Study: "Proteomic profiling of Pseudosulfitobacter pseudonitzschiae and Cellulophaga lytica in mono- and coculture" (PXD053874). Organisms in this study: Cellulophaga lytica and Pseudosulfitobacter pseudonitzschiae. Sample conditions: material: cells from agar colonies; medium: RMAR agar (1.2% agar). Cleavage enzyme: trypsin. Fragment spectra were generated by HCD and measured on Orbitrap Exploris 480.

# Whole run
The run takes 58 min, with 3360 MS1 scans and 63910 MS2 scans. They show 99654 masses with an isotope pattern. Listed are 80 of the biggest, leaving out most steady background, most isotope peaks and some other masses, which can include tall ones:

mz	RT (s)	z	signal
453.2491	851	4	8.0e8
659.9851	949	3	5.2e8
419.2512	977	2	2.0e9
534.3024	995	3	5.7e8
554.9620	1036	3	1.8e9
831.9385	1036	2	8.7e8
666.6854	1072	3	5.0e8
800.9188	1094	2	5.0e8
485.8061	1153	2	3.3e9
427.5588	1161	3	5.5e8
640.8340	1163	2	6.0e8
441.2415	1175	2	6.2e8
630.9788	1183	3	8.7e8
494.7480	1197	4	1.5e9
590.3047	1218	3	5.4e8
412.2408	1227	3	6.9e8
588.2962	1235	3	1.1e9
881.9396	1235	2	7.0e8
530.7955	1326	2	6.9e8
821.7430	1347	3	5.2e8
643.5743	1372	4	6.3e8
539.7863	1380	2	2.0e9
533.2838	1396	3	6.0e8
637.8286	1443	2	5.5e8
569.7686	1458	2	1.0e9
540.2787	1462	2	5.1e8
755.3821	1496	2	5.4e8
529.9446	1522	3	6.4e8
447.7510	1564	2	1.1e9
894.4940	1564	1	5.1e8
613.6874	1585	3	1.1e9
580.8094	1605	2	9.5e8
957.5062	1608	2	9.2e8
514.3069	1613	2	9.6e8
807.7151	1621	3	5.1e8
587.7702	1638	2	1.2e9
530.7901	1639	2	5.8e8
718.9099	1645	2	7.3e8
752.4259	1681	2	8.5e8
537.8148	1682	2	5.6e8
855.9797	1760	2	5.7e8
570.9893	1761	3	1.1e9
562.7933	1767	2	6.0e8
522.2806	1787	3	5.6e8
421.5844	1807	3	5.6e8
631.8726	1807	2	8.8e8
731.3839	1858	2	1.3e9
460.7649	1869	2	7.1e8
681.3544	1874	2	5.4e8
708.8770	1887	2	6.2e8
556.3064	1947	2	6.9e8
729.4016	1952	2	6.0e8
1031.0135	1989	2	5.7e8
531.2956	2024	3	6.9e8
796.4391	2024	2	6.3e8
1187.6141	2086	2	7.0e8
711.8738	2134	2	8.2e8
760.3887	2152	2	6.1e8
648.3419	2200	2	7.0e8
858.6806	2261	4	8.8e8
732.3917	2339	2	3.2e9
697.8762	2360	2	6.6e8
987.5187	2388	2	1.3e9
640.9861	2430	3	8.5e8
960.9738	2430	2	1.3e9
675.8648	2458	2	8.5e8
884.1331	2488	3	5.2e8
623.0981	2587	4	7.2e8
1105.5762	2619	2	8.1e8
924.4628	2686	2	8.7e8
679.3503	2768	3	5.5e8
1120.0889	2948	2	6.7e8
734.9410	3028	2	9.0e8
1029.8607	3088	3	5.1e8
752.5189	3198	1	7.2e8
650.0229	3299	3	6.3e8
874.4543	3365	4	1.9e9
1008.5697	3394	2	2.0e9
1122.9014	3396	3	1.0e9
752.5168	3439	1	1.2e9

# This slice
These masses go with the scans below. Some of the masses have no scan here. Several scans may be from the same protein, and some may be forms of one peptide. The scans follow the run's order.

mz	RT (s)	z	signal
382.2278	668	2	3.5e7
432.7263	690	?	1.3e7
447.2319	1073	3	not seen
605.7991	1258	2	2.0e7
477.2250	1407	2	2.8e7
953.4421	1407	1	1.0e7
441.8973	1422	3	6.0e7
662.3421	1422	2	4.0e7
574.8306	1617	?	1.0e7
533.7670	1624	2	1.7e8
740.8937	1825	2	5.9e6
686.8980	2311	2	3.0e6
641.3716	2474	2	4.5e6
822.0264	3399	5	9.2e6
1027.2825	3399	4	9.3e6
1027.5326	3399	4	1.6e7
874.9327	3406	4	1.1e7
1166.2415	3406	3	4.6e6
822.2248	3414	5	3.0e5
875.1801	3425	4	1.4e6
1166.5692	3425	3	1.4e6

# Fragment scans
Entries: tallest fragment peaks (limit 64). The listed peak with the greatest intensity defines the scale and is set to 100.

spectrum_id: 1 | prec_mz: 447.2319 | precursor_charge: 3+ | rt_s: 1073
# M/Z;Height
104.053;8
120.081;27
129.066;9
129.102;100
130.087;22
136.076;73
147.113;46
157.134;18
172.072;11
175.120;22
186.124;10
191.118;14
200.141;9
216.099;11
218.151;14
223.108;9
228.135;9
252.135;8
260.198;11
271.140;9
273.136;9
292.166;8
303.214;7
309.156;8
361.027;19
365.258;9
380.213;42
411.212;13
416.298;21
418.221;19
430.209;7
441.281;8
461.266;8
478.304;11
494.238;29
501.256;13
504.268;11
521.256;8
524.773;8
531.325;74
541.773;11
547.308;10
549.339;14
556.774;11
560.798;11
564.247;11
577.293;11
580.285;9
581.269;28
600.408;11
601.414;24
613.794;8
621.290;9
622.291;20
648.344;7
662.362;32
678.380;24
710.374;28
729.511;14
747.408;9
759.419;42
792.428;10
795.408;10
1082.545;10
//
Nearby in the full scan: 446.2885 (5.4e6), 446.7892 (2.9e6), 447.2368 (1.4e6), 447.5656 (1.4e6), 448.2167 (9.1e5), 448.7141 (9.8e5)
Fragment matches: 175.120: y_1 +R | 747.408: y_6 | 521.256: y_8 2+ +FM[Oxidation] | 556.774: y_9 2+ +A | 613.794: y_10 2+ +N | 228.135: b_2 +IN | 524.773: y_9-CH4SO 2+ | 200.141: a_2 | 104.053: imm(M) | 120.081: imm(F)
Proposed peptide: INAFM[Oxidation]DEVKTR (probable, 90%)
Protein: Glutamate dehydrogenase (Celly_1066, F0REU0)

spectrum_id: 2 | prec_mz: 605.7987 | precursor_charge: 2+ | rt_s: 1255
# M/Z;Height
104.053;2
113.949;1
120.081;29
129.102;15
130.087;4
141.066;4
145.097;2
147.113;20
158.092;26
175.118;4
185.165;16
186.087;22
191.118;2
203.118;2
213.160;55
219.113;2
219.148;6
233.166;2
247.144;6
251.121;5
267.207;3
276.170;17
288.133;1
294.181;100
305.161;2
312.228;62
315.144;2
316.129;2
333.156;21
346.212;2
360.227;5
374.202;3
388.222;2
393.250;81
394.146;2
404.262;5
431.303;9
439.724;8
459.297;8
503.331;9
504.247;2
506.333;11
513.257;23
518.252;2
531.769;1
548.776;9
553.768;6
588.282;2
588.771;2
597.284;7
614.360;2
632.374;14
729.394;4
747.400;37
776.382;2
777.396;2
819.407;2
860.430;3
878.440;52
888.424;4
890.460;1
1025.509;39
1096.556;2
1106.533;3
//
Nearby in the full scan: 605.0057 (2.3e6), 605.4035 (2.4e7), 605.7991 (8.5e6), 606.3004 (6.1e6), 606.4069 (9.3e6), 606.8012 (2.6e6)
Fragment matches: 175.118: y_1 +R | 276.170: y_2 +T | 404.262: y_3 +K | 503.331: y_4 +V | 632.374: y_5 +E | 747.400: y_6 +D | 374.202: y_6 2+ | 878.440: y_7 +M | 439.724: y_7 2+ | 1025.509: y_8 +F | 513.257: y_8 2+ | 548.776: y_9 2+ +A | 186.087: b_2 +NA | 333.156: b_3 +F | 614.360: y_5-H2O | 729.394: y_6-H2O | 860.430: y_7-H2O | 315.144: b_3-H2O | 316.129: b_3-NH3 | 158.092: a_2 | 305.161: a_3 | 597.284: precursor-NH3 2+ | 191.118: internal-AF-CO | 219.113: internal-AF | 394.146: internal-FMD | 104.053: imm(M) | 120.081: imm(F)
Proposed peptide: NAFMDEVKTR (confident, 99%)
Protein: Glutamate dehydrogenase (Celly_1066, F0REU0)

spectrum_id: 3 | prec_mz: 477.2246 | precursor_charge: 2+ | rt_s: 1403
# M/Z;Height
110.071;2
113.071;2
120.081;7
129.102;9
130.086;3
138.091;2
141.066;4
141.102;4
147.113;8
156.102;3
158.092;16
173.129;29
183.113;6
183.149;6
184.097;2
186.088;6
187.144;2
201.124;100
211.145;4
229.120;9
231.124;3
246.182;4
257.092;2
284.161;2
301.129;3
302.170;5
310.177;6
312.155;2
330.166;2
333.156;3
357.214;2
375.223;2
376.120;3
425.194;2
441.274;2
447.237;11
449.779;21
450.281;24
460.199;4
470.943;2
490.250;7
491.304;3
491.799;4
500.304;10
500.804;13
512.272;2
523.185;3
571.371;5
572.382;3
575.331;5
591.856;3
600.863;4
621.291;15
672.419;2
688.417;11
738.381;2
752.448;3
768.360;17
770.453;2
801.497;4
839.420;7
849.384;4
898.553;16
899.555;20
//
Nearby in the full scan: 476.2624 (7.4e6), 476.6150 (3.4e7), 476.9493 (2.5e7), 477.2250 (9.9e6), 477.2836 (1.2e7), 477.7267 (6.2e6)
Relative to scan 2, this peptide measures about 257.15 Da lighter. Recurring here: that scan's b_2 and b_3. Moved by the same mass: scan 2's y_3 to 147.113 (y_1 here), y_4 to 246.182 (y_2 here), y_5 to 375.223 (y_3 here), y_6 to 490.250 (y_4 here), y_7 to 621.291 (y_5 here).
Fragment matches: 147.113: y_1 +K | 246.182: y_2 +V | 375.223: y_3 +E | 490.250: y_4 +D | 621.291: y_5 +M | 768.360: y_6 +F | 186.088: b_2 +NA | 333.156: b_3 +F | 129.102: y_1-H2O | 130.086: y_1-NH3 | 357.214: y_3-H2O | 158.092: a_2 | 120.081: imm(F)
Proposed peptide: NAFMDEVK (confident, 99%)
Protein: Glutamate dehydrogenase (Celly_1066, F0REU0)

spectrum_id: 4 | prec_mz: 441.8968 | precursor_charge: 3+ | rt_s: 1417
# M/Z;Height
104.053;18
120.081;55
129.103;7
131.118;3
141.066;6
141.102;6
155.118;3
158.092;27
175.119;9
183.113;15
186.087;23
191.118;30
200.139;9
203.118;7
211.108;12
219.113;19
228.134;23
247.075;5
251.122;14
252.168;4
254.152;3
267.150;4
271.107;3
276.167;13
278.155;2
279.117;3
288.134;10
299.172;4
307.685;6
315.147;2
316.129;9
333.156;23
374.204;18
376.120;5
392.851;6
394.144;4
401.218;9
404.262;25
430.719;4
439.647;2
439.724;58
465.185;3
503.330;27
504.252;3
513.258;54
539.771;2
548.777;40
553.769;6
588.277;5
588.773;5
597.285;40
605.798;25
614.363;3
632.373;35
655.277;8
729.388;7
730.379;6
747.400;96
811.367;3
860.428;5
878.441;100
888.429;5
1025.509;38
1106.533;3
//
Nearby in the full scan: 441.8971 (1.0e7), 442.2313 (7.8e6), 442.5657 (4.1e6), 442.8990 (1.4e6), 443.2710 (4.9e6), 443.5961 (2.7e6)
Compared with scan 1, the neutral mass is about 16.01 Da lighter. Shared peaks include that scan's b_2, y_1 and y_6. Moved by the same mass, divided by the ion's charge: that scan's y_8 2+ to 513.258, y_9 2+ to 548.777, y_10 2+ to 605.798.
Fragment matches: 175.119: y_1 +R | 276.167: y_2 +T | 404.262: y_3 +K | 503.330: y_4 +V | 252.168: y_4 2+ | 632.373: y_5 +E | 747.400: y_6 +D | 374.204: y_6 2+ | 878.441: y_7 +M | 439.724: y_7 2+ | 1025.509: y_8 +F | 513.258: y_8 2+ | 548.777: y_9 2+ +A | 605.798: y_10 2+ +N | 228.134: b_2 +IN | 299.172: b_3 +A | 158.092: y_1-NH3 | 614.363: y_5-H2O | 307.685: y_5-H2O 2+ | 729.388: y_6-H2O | 730.379: y_6-NH3 | 860.428: y_7-H2O | 430.719: y_7-H2O 2+ | 504.252: y_8-H2O 2+ | 539.771: y_9-H2O 2+ | 597.285: y_10-NH3 2+ | 211.108: b_2-NH3 | 200.139: a_2 | 186.087: internal-NA | 191.118: internal-AF-CO | 219.113: internal-AF | 247.075: internal-MD | 251.122: internal-FM-CO | 279.117: internal-FM | 333.156: internal-NAF | 376.120: internal-MDE | 394.144: internal-FMD | 104.053: imm(M) | 120.081: imm(F)
Proposed peptide: INAFMDEVKTR (confident, 99%)
Protein: Glutamate dehydrogenase (Celly_1066, F0REU0)

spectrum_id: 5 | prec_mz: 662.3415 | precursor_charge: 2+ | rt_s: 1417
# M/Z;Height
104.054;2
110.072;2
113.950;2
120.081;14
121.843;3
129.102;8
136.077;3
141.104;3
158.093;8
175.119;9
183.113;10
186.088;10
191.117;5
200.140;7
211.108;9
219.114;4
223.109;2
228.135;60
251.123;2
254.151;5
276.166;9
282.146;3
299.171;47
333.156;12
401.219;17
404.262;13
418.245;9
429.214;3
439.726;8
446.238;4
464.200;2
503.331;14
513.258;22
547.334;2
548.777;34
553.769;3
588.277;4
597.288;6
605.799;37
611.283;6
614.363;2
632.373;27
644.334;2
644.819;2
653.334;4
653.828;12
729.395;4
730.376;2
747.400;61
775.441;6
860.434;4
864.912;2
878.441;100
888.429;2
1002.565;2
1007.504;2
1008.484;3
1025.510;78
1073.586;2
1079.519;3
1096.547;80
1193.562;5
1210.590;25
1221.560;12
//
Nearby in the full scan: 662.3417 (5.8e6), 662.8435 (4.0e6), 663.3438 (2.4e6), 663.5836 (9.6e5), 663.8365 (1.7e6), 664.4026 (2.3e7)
The same neutral mass as scan 4, at another charge and at about the same time. Shared peaks include scan 4's y_5, y_6, y_7, y_7 2+, y_8, y_8 2+, y_9 2+ and y_10 2+.
Fragment matches: 175.119: y_1 +R | 276.166: y_2 +T | 404.262: y_3 +K | 503.331: y_4 +V | 632.373: y_5 +E | 747.400: y_6 +D | 878.441: y_7 +M | 439.726: y_7 2+ | 1025.510: y_8 +F | 513.258: y_8 2+ | 1096.547: y_9 +A | 548.777: y_9 2+ | 1210.590: y_10 +N | 605.799: y_10 2+ | 228.135: b_2 +IN | 299.171: b_3 +A | 446.238: b_4 +F | 158.093: y_1-NH3 | 614.363: y_5-H2O | 729.395: y_6-H2O | 730.376: y_6-NH3 | 860.434: y_7-H2O | 1007.504: y_8-H2O | 1008.484: y_8-NH3 | 1079.519: y_9-NH3 | 1193.562: y_10-NH3 | 597.288: y_10-NH3 2+ | 211.108: b_2-NH3 | 282.146: b_3-NH3 | 429.214: b_4-NH3 | 200.140: a_2 | 418.245: a_4 | 653.334: precursor-H2O 2+ | 653.828: precursor-NH3 2+ | 186.088: internal-NA | 191.117: internal-AF-CO | 219.114: internal-AF | 333.156: internal-NAF | 464.200: internal-NAFM | 104.054: imm(M) | 120.081: imm(F)
Proposed peptide: INAFMDEVKTR (confident, 99%)
Protein: Glutamate dehydrogenase (Celly_1066, F0REU0)

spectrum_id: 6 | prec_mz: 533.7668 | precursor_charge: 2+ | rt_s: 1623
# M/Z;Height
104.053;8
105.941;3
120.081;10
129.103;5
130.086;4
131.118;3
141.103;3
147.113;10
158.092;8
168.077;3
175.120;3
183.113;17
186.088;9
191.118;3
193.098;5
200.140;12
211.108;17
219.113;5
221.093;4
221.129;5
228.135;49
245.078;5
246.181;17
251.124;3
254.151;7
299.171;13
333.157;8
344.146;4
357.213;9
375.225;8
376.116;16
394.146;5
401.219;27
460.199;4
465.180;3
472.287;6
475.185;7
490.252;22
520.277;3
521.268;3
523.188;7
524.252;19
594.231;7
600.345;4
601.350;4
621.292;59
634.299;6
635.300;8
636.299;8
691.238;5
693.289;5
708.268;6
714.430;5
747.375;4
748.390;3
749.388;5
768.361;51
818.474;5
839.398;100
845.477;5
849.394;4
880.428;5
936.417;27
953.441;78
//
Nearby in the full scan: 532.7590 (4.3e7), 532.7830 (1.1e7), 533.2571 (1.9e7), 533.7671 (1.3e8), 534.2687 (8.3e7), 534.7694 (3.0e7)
Compared with scan 3, this peptide measures about 113.08 Da heavier. Recurring here: that scan's y_1, y_2, y_3, y_4, y_5 and y_6. Moved by the same mass: scan 3's b_2 to 299.171 (b_3 here).
Fragment matches: 147.113: y_1 +K | 246.181: y_2 +V | 375.225: y_3 +E | 490.252: y_4 +D | 621.292: y_5 +M | 768.361: y_6 +F | 839.398: y_7 +A | 953.441: y_8 +N | 228.135: b_2 +IN | 299.171: b_3 +A | 129.103: y_1-H2O | 130.086: y_1-NH3 | 357.213: y_3-H2O | 936.417: y_8-NH3 | 211.108: b_2-NH3 | 200.140: a_2 | 158.092: internal-NA-CO | 186.088: internal-NA | 191.118: internal-AF-CO | 219.113: internal-AF | 245.078: internal-DE | 333.157: internal-NAF | 344.146: internal-DEV | 376.116: internal-MDE | 394.146: internal-FMD | 465.180: internal-AFMD | 475.185: internal-MDEV | 523.188: internal-FMDE | 104.053: imm(M) | 120.081: imm(F)
Proposed peptide: INAFMDEVK (confident, 99%)
Protein: Glutamate dehydrogenase (Celly_1066, F0REU0)

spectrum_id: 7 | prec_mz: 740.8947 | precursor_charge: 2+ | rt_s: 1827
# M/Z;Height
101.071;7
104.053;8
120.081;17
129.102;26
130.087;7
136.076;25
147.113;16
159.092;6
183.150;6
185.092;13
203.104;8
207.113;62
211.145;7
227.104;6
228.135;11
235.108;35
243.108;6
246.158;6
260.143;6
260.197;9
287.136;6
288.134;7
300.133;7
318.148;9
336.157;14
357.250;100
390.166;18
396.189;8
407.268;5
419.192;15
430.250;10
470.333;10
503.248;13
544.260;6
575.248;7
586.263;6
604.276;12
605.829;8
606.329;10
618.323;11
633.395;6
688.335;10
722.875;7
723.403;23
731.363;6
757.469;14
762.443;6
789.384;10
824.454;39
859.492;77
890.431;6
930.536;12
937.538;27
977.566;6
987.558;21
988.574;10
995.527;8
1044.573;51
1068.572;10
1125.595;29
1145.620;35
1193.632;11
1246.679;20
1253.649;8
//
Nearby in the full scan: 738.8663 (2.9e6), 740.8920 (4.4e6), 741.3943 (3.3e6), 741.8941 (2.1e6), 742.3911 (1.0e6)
Fragment matches: 147.113: y_1 +K | 260.197: y_2 +L | 357.250: y_3 +P | 470.333: y_4 +I | 633.395: y_5 +Y | 762.443: y_6 +E | 859.492: y_7 +P | 430.250: y_7 2+ | 930.536: y_8 +A | 987.558: y_9 +G | 1044.573: y_10 +G | 1145.620: y_11 +T | 1246.679: y_12 +T | 235.108: b_2 +SF | 336.157: b_3 +T | 129.102: y_1-H2O | 130.087: y_1-NH3 | 318.148: b_3-H2O | 419.192: b_4-H2O | 604.276: b_7-H2O | 207.113: a_2 | 183.150: internal-IP-CO | 185.092: internal-TT-H2O | 203.104: internal-TT | 211.145: internal-IP | 227.104: internal-PE | 287.136: internal-TGGA | 390.166: internal-PEY | 503.248: internal-PEYI | 120.081: imm(F) | 136.076: imm(Y)
Proposed peptide: SFTTGGAPEYIPLK (probable, 90%)
Protein: Uncharacterized protein (Celly_3096, F0RDH1)

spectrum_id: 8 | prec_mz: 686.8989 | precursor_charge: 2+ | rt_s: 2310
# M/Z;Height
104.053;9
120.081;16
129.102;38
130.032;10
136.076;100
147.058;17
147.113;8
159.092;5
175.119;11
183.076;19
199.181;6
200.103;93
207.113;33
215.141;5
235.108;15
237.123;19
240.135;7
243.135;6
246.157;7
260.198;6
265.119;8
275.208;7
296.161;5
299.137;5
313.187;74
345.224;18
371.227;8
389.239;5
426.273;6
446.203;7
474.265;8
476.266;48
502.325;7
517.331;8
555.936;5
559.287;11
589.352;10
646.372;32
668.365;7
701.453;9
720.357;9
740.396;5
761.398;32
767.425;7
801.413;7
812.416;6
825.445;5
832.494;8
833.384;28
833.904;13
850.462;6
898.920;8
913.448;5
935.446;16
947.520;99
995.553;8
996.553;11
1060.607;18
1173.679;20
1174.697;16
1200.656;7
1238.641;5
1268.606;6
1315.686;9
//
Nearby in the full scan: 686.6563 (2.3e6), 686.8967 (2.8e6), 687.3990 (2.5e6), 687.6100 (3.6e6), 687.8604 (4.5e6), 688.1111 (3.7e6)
Fragment matches: 147.113: y_1 +K | 260.198: y_2 +L | 389.239: y_3 +E | 502.325: y_4 +I | 850.462: y_7 +NSF | 947.520: y_8 +P | 474.265: y_8 2+ | 1060.607: y_9 +L | 1173.679: y_10 +L | 200.103: b_2 +AQ | 313.187: b_3 +L | 426.273: b_4 +L | 129.102: y_1-H2O | 371.227: y_3-H2O | 183.076: b_2-NH3 | 296.161: b_3-NH3 | 299.137: internal-PNS | 446.203: internal-PNSF | 559.287: internal-PNSFI | 120.081: imm(F)
Proposed peptide: AQLLPNSFIELK (confident, 99%)
Protein: Uncharacterized protein (Celly_3096, F0RDH1)

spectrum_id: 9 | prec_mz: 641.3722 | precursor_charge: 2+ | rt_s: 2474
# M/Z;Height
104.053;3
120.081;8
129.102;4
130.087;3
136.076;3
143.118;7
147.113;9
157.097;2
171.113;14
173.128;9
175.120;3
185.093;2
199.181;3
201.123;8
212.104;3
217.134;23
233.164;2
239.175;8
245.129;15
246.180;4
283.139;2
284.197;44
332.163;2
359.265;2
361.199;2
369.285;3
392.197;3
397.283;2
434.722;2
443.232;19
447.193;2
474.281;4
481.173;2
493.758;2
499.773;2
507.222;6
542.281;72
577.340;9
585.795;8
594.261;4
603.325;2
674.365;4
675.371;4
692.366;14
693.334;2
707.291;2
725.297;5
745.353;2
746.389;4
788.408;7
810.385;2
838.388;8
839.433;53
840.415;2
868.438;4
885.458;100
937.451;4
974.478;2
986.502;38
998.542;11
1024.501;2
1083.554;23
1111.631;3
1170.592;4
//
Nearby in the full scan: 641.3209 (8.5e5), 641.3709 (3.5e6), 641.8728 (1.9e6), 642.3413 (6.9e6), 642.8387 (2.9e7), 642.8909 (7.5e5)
Fragment matches: 175.120: y_1 +R | 361.199: y_2 +W | 474.281: y_3 +L | 603.325: y_4 +E | 674.365: y_5 +A | 788.408: y_6 +N | 885.458: y_7 +P | 443.232: y_7 2+ | 998.542: y_8 +L | 499.773: y_8 2+ | 1111.631: y_9 +L | 171.113: b_2 +GL | 284.197: b_3 +L | 397.283: b_4 +L | 868.438: y_7-NH3 | 434.722: y_7-NH3 2+ | 143.118: a_2 | 369.285: a_4 | 283.139: internal-PNA
Proposed peptide: GLLLPNAELWR (confident, 99%)
Protein: Uncharacterized protein (Celly_3096, F0RDH1)
Probably mixed in: ISPFFDSMLVK (2+, m/z 642.34): 147.113: y_1 | 201.123: b_2 | 246.180: y_2 | 359.265: y_3 | 577.340: y_5 | 692.366: y_6 | 839.433: y_7 | 986.502: y_8 | 1083.554: y_9 | 1170.592: y_10

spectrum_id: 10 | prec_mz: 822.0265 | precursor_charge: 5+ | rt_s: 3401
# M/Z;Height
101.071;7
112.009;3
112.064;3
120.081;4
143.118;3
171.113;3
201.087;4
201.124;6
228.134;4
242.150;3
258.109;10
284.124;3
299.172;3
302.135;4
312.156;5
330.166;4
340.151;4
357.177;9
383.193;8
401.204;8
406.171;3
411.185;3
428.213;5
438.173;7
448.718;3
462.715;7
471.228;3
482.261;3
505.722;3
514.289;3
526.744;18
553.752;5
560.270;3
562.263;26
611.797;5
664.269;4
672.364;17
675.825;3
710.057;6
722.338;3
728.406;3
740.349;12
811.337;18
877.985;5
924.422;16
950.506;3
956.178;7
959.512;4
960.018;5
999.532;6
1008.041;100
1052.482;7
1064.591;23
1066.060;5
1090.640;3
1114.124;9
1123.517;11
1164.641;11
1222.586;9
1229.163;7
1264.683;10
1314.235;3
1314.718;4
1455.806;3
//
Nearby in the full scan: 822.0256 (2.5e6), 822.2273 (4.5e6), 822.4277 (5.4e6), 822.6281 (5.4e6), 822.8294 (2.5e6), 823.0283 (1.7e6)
Fragment matches: 1090.640: y_9 | 1455.806: y_12 +HDI | 728.406: y_12 2+ | 877.985: y_15 2+ +IAD | 959.512: y_16 2+ +Y | 1008.041: y_17 2+ +P | 672.364: y_17 3+ | 1064.591: y_18 2+ +I | 710.057: y_18 3+ | 1114.124: y_19 2+ +V | 1164.641: y_20 2+ +T | 1229.163: y_21 2+ +E | 1264.683: y_22 2+ +A | 438.173: b_4 | 664.269: b_6 +PE | 811.337: b_7 +F | 406.171: b_7 2+ | 924.422: b_8 +I | 462.715: b_8 2+ | 1052.482: b_9 +Q | 526.744: b_9 2+ | 1123.517: b_10 +A | 562.263: b_10 2+ | 1222.586: b_11 +V | 611.797: b_11 2+ | 675.825: b_12 2+ +Q | 740.349: b_13 2+ +E | 950.506: y_16-H2O 2+ | 999.532: y_17-NH3 2+ | 553.752: b_10-NH3 2+ | 143.118: internal-AV-CO | 171.113: internal-AV | 201.087: internal-AE | 201.124: internal-TV | 228.134: internal-VQ | 242.150: internal-IQ | 258.109: internal-QE | 284.124: internal-AET-H2O | 299.172: internal-QAV | 302.135: internal-AET | 312.156: internal-ETV-H2O | 330.166: internal-ETV | 357.177: internal-VQE | 401.204: internal-VAET | 428.213: internal-AVQE | 560.270: internal-PYIAD | 101.071: imm(Q) | 120.081: imm(F) | 960.018: y_16 2+ iso1
Proposed peptide: NGHEPEFIQAVQEVAETVIPYIADHDIYNGKNILLR (confident, 99%)
Protein: Glutamate dehydrogenase (Celly_1066, F0REU0)

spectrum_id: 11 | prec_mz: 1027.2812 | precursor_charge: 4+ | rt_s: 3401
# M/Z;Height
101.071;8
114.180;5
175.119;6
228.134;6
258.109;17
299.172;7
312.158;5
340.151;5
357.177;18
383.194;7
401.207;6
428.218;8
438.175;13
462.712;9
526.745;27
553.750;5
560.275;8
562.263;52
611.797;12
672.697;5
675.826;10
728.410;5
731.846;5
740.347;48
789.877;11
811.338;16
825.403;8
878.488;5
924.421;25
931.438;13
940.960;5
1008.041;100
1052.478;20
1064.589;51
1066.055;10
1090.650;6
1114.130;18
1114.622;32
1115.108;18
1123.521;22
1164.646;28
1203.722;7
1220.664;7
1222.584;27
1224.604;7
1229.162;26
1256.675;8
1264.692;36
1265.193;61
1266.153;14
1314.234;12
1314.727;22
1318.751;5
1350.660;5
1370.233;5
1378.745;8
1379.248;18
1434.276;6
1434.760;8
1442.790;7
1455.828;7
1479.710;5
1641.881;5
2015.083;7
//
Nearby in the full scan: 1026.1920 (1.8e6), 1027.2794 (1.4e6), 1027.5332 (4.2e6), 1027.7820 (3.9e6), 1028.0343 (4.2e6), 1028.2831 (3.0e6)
Same neutral mass as scan 10, in a different charge state and at about the same time. Recurring here: scan 10's y_12, y_12 2+, y_17 2+, y_18 2+, y_19 2+, y_20 2+, y_21 2+ and y_22 2+.
Fragment matches: 175.119: y_1 +R | 1090.650: y_9 | 1203.722: y_10 +I | 1318.751: y_11 +D | 1455.828: y_12 +H | 728.410: y_12 2+ | 1641.881: y_14 +AD | 2015.083: y_17 +PYI | 1008.041: y_17 2+ | 1064.589: y_18 2+ +I | 1114.130: y_19 2+ +V | 1164.646: y_20 2+ +T | 1229.162: y_21 2+ +E | 1264.692: y_22 2+ +A | 1314.234: y_23 2+ +V | 1378.745: y_24 2+ +E | 1442.790: y_25 2+ +Q | 438.175: b_4 | 811.338: b_7 +PEF | 924.421: b_8 +I | 462.712: b_8 2+ | 1052.478: b_9 +Q | 526.745: b_9 2+ | 1123.521: b_10 +A | 562.263: b_10 2+ | 1222.584: b_11 +V | 611.797: b_11 2+ | 1350.660: b_12 +Q | 675.826: b_12 2+ | 1479.710: b_13 +E | 740.347: b_13 2+ | 789.877: b_14 2+ +V | 825.403: b_15 2+ +A | 1220.664: y_21-NH3 2+ | 1370.233: y_24-NH3 2+ | 1434.276: y_25-NH3 2+ | 553.750: b_10-NH3 2+ | 731.846: b_13-NH3 2+ | 931.438: b_17-H2O 2+ | 1224.604: b_22-NH3 2+ | 228.134: internal-VQ | 258.109: internal-QE | 299.172: internal-QAV | 357.177: internal-VQE | 401.207: internal-VAET | 428.218: internal-AVQE | 560.275: internal-PYIAD | 101.071: imm(Q) | 1114.622: y_19 2+ iso1 | 1265.193: y_22 2+ iso1 | 1314.727: y_23 2+ iso1 | 1379.248: y_24 2+ iso1
Proposed peptide: NGHEPEFIQAVQEVAETVIPYIADHDIYNGKNILLR (confident, 99%)
Protein: Glutamate dehydrogenase (Celly_1066, F0REU0)

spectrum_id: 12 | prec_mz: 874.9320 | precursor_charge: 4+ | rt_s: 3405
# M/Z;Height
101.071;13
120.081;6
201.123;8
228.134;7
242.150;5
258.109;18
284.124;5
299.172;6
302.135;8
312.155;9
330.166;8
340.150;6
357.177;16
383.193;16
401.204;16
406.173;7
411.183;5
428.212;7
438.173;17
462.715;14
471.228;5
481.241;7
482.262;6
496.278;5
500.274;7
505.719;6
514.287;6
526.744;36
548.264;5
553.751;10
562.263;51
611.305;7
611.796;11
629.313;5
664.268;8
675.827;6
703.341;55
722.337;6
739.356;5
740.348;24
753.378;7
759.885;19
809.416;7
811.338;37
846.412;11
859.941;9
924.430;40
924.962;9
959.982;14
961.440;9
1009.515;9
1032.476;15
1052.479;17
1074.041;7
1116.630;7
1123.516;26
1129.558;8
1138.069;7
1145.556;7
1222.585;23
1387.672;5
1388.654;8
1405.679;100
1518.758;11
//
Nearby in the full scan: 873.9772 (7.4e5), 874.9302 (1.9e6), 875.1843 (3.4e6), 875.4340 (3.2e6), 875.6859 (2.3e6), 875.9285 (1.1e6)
Relative to scan 11, the neutral mass is about 609.40 Da lighter. Shared peaks include scan 11's b_9, b_9 2+, b_10, b_10 2+, b_11, b_11 2+, b_12 2+ and b_13 2+. Shifted by that mass, divided by the ion's charge: scan 11's y_12 to 846.412 (y_7 here), y_14 to 1032.476 (y_9 here), y_17 to 1405.679 (y_12 here), y_17 2+ to 703.341 (y_12 2+ here), y_18 2+ to 759.885 (y_13 2+ here).
Fragment matches: 481.241: y_4 | 846.412: y_7 +HDI | 961.440: y_8 +D | 1032.476: y_9 +A | 1145.556: y_10 +I | 1405.679: y_12 +PY | 703.341: y_12 2+ | 1518.758: y_13 +I | 759.885: y_13 2+ | 809.416: y_14 2+ +V | 859.941: y_15 2+ +T | 959.982: y_17 2+ +AE | 1009.515: y_18 2+ +V | 1074.041: y_19 2+ +E | 1138.069: y_20 2+ +Q | 438.173: b_4 | 664.268: b_6 +PE | 811.338: b_7 +F | 406.173: b_7 2+ | 924.430: b_8 +I | 462.715: b_8 2+ | 1052.479: b_9 +Q | 526.744: b_9 2+ | 1123.516: b_10 +A | 562.263: b_10 2+ | 1222.585: b_11 +V | 611.796: b_11 2+ | 675.827: b_12 2+ +Q | 740.348: b_13 2+ +E | 1387.672: y_12-H2O | 1388.654: y_12-NH3 | 1129.558: y_20-NH3 2+ | 553.751: b_10-NH3 2+ | 201.123: internal-TV | 228.134: internal-VQ | 242.150: internal-IQ | 258.109: internal-QE | 284.124: internal-AET-H2O | 299.172: internal-QAV | 302.135: internal-AET | 312.155: internal-ETV-H2O | 330.166: internal-ETV | 357.177: internal-VQE | 401.204: internal-VAET | 428.212: internal-AVQE | 101.071: imm(Q) | 120.081: imm(F)
Proposed peptide: NGHEPEFIQAVQEVAETVIPYIADHDIYNGK (confident, 99%)
Protein: Glutamate dehydrogenase (Celly_1066, F0REU0)

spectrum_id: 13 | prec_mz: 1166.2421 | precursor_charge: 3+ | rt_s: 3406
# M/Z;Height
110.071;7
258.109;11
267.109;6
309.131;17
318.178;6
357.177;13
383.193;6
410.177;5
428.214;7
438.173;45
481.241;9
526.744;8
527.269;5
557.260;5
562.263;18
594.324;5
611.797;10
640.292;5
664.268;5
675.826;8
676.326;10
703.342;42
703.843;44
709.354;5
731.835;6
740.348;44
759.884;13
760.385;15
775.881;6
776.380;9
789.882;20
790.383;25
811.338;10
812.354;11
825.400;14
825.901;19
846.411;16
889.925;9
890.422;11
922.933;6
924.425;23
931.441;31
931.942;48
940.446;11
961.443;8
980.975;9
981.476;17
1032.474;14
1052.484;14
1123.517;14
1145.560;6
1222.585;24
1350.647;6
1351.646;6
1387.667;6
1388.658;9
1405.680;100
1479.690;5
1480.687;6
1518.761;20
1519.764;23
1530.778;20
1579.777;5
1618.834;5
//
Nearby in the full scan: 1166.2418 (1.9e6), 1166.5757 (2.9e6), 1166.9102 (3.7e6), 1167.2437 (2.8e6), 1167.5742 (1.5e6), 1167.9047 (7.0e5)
Same neutral mass as scan 12, at another charge and at about the same time. Recurring here: that scan's y_7, y_8, y_9, y_10, y_12, y_12 2+, y_13 and y_13 2+.
Fragment matches: 318.178: y_3 +NGK | 481.241: y_4 +Y | 594.324: y_5 +I | 709.354: y_6 +D | 846.411: y_7 +H | 961.443: y_8 +D | 1032.474: y_9 +A | 1145.560: y_10 +I | 1405.680: y_12 +PY | 703.342: y_12 2+ | 1518.761: y_13 +I | 759.884: y_13 2+ | 309.131: b_3 +NGH | 438.173: b_4 +E | 664.268: b_6 +PE | 811.338: b_7 +F | 924.425: b_8 +I | 1052.484: b_9 +Q | 526.744: b_9 2+ | 1123.517: b_10 +A | 562.263: b_10 2+ | 1222.585: b_11 +V | 611.797: b_11 2+ | 1350.647: b_12 +Q | 675.826: b_12 2+ | 1479.690: b_13 +E | 740.348: b_13 2+ | 789.882: b_14 2+ +V | 825.400: b_15 2+ +A | 889.925: b_16 2+ +E | 940.446: b_17 2+ +T | 1387.667: y_12-H2O | 1388.658: y_12-NH3 | 731.835: b_13-NH3 2+ | 931.441: b_17-H2O 2+ | 980.975: b_18-H2O 2+ | 410.177: a_4 | 258.109: internal-QE | 267.109: internal-HE | 357.177: internal-VQE | 428.214: internal-AVQE | 110.071: imm(H) | 676.326: b_12 2+ iso1 | 703.843: y_12 2+ iso1 | 760.385: y_13 2+ iso1 | 790.383: b_14 2+ iso1 | 825.901: b_15 2+ iso1 | 890.422: b_16 2+ iso1 | 931.942: b_17-H2O 2+ iso1 | 981.476: b_18-H2O 2+ iso1 | 1351.646: b_12 iso1 | 1480.687: b_13 iso1 | 1519.764: y_13 iso1
Proposed peptide: NGHEPEFIQAVQEVAETVIPYIADHDIYNGK (confident, 99%)
Protein: Glutamate dehydrogenase (Celly_1066, F0REU0)

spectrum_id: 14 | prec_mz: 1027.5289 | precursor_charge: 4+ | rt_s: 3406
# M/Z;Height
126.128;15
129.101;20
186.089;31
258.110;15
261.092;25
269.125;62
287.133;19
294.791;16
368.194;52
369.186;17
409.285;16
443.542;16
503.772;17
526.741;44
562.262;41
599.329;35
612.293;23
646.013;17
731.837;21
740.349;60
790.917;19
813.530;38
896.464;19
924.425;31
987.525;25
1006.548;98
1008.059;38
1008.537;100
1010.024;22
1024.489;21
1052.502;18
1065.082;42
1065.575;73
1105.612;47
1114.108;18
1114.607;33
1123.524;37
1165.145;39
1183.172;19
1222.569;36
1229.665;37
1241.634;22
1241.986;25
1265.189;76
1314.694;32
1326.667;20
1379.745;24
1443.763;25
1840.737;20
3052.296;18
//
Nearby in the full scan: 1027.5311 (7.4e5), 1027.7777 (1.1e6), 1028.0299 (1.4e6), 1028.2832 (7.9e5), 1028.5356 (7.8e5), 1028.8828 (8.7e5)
Relative to scan 10, this peptide measures about 0.99 Da heavier. Recurring here: scan 10's b_8, b_9 2+, b_10, b_10 2+, b_11 and b_13 2+. Shifted by that mass, divided by the ion's charge: that scan's y_17 2+ to 1008.537, y_18 2+ to 1065.082, y_19 2+ to 1114.607, y_20 2+ to 1165.145, y_21 2+ to 1229.665.
Fragment matches: 813.530: y_7 | 1008.537: y_17 2+ | 1065.082: y_18 2+ +I | 1114.607: y_19 2+ +V | 1165.145: y_20 2+ +T | 1229.665: y_21 2+ +E | 1265.189: y_22 2+ +A | 1314.694: y_23 2+ +V | 924.425: b_8 | 526.741: b_9 2+ +Q | 1123.524: b_10 +A | 562.262: b_10 2+ | 1222.569: b_11 +V | 740.349: b_13 2+ +QE | 1105.612: y_19-H2O 2+ | 731.837: b_13-NH3 2+ | 258.110: internal-QE | 1065.575: y_18 2+ iso1
Proposed peptide: NGHEPEFIQAVQEVAETVIPYIADHDIYN[Deamidated]GKNILLR (probable, 85%); else something else (unlikely, 15%)
Protein: Glutamate dehydrogenase (Celly_1066, F0REU0)

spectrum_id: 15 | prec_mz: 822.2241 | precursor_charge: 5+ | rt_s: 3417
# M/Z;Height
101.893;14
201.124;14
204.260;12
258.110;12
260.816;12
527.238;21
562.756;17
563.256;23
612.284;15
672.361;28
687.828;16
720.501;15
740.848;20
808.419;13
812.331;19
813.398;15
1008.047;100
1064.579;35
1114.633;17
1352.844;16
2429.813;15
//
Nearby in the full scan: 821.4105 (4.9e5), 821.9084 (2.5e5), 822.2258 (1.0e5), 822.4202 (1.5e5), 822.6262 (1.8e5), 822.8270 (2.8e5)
Compared with scan 10, the neutral mass is about 0.99 Da heavier. Shared peaks include that scan's y_17 2+, y_17 3+ and y_18 2+. Moved by the same mass, divided by the ion's charge: scan 10's b_7 to 812.331, b_9 2+ to 527.238, b_10 2+ to 562.756, b_11 2+ to 612.284, b_13 2+ to 740.848.
Fragment matches: 1008.047: y_17 2+ | 672.361: y_17 3+ | 1064.579: y_18 2+ +I | 812.331: b_7 | 527.238: b_9 2+ +IQ | 562.756: b_10 2+ +A | 612.284: b_11 2+ +V | 740.848: b_13 2+ +QE | 201.124: internal-TV | 258.110: internal-QE | 563.256: b_10 2+ iso1
Proposed peptide: N[Deamidated]GHEPEFIQAVQEVAETVIPYIADHDIYNGKNILLR (possible, 50%); else something else (possible, 50%)
Protein: Glutamate dehydrogenase (Celly_1066, F0REU0), if the peptide is right

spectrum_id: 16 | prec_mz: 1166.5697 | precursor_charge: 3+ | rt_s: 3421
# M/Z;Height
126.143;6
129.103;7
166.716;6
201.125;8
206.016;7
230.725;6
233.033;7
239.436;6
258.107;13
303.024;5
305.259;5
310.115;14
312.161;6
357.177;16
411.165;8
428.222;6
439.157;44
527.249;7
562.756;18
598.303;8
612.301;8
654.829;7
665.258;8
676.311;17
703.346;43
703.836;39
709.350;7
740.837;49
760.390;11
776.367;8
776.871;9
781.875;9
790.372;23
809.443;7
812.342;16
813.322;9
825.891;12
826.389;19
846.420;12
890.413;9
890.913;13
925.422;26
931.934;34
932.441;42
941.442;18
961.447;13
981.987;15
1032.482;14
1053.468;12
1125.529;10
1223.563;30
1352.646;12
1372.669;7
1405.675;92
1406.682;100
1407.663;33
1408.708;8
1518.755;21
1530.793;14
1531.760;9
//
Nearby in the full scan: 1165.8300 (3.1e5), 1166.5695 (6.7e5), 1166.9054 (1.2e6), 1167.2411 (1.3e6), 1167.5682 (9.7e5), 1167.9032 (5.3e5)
Relative to scan 13, the neutral mass is about 0.98 Da heavier. The peaks in common include that scan's y_6, y_7, y_8, y_9, y_12, y_12 2+ and y_13. Shifted by that mass: that scan's b_3 to 310.115, b_4 to 439.157, b_6 to 665.258, b_8 to 925.422, b_9 to 1053.468.
Fragment matches: 709.350: y_6 | 846.420: y_7 +H | 961.447: y_8 +D | 1032.482: y_9 +A | 1405.675: y_12 +PYI | 703.346: y_12 2+ | 1518.755: y_13 +I | 310.115: b_3 +N[Deamidated]GH | 439.157: b_4 +E | 665.258: b_6 +PE | 925.422: b_8 +FI | 1053.468: b_9 +Q | 562.756: b_10 2+ +A | 1223.563: b_11 +V | 676.311: b_12 2+ +Q | 740.837: b_13 2+ +E | 790.372: b_14 2+ +V | 825.891: b_15 2+ +A | 890.413: b_16 2+ +E | 129.103: y_1-H2O | 1408.708: y_25-NH3 2+ | 781.875: b_14-NH3 2+ | 931.934: b_17-H2O 2+ | 932.441: b_17-NH3 2+ | 411.165: a_4 | 201.125: internal-TV | 258.107: internal-QE | 357.177: internal-VQE | 826.389: b_15 2+ iso1 | 890.913: b_16 2+ iso1 | 1406.682: y_12 iso1
Proposed peptide: N[Deamidated]GHEPEFIQAVQEVAETVIPYIADHDIYNGK (probable, 90%)
Protein: Glutamate dehydrogenase (Celly_1066, F0REU0)

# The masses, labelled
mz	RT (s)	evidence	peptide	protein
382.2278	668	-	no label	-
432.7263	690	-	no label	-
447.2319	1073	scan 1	INAFM[Oxidation]DEVKTR	Glutamate dehydrogenase (F0REU0)
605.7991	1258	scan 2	NAFMDEVKTR	Glutamate dehydrogenase (F0REU0)
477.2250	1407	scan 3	NAFMDEVK	Glutamate dehydrogenase (F0REU0)
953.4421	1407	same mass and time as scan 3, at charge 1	NAFMDEVK	Glutamate dehydrogenase (F0REU0)
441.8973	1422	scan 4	INAFMDEVKTR	Glutamate dehydrogenase (F0REU0)
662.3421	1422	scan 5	INAFMDEVKTR	Glutamate dehydrogenase (F0REU0)
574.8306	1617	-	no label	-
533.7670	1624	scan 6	INAFMDEVK	Glutamate dehydrogenase (F0REU0)
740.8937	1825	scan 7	SFTTGGAPEYIPLK	Uncharacterized protein (F0RDH1)
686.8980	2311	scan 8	AQLLPNSFIELK	Uncharacterized protein (F0RDH1)
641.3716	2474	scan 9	GLLLPNAELWR	Uncharacterized protein (F0RDH1)
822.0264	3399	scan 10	NGHEPEFIQAVQEVAETVIPYIADHDIYNGKNILLR	Glutamate dehydrogenase (F0REU0)
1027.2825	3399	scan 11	NGHEPEFIQAVQEVAETVIPYIADHDIYNGKNILLR	Glutamate dehydrogenase (F0REU0)
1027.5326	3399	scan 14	NGHEPEFIQAVQEVAETVIPYIADHDIYN[Deamidated]GKNILLR	Glutamate dehydrogenase (F0REU0)
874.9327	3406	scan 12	NGHEPEFIQAVQEVAETVIPYIADHDIYNGK	Glutamate dehydrogenase (F0REU0)
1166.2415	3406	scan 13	NGHEPEFIQAVQEVAETVIPYIADHDIYNGK	Glutamate dehydrogenase (F0REU0)
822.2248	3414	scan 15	N[Deamidated]GHEPEFIQAVQEVAETVIPYIADHDIYNGKNILLR (uncertain)	Glutamate dehydrogenase (F0REU0), if the peptide is right
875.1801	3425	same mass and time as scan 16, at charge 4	N[Deamidated]GHEPEFIQAVQEVAETVIPYIADHDIYNGK	Glutamate dehydrogenase (F0REU0)
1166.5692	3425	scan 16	N[Deamidated]GHEPEFIQAVQEVAETVIPYIADHDIYNGK	Glutamate dehydrogenase (F0REU0)

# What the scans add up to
- Scans 1, 2, 3, 4, 5, 6, 10, 11, 12, 13, 14 and 16: 6 peptides of Glutamate dehydrogenase (Celly_1066, F0REU0). These scans cover residues 5-51 of its 447 residues. Scan 15 may belong here too.
- Scans 7, 8 and 9: 3 peptides of Uncharacterized protein (Celly_3096, F0RDH1). These scans cover residues 326-336, 478-489 and 1219-1232 of its 1573 residues.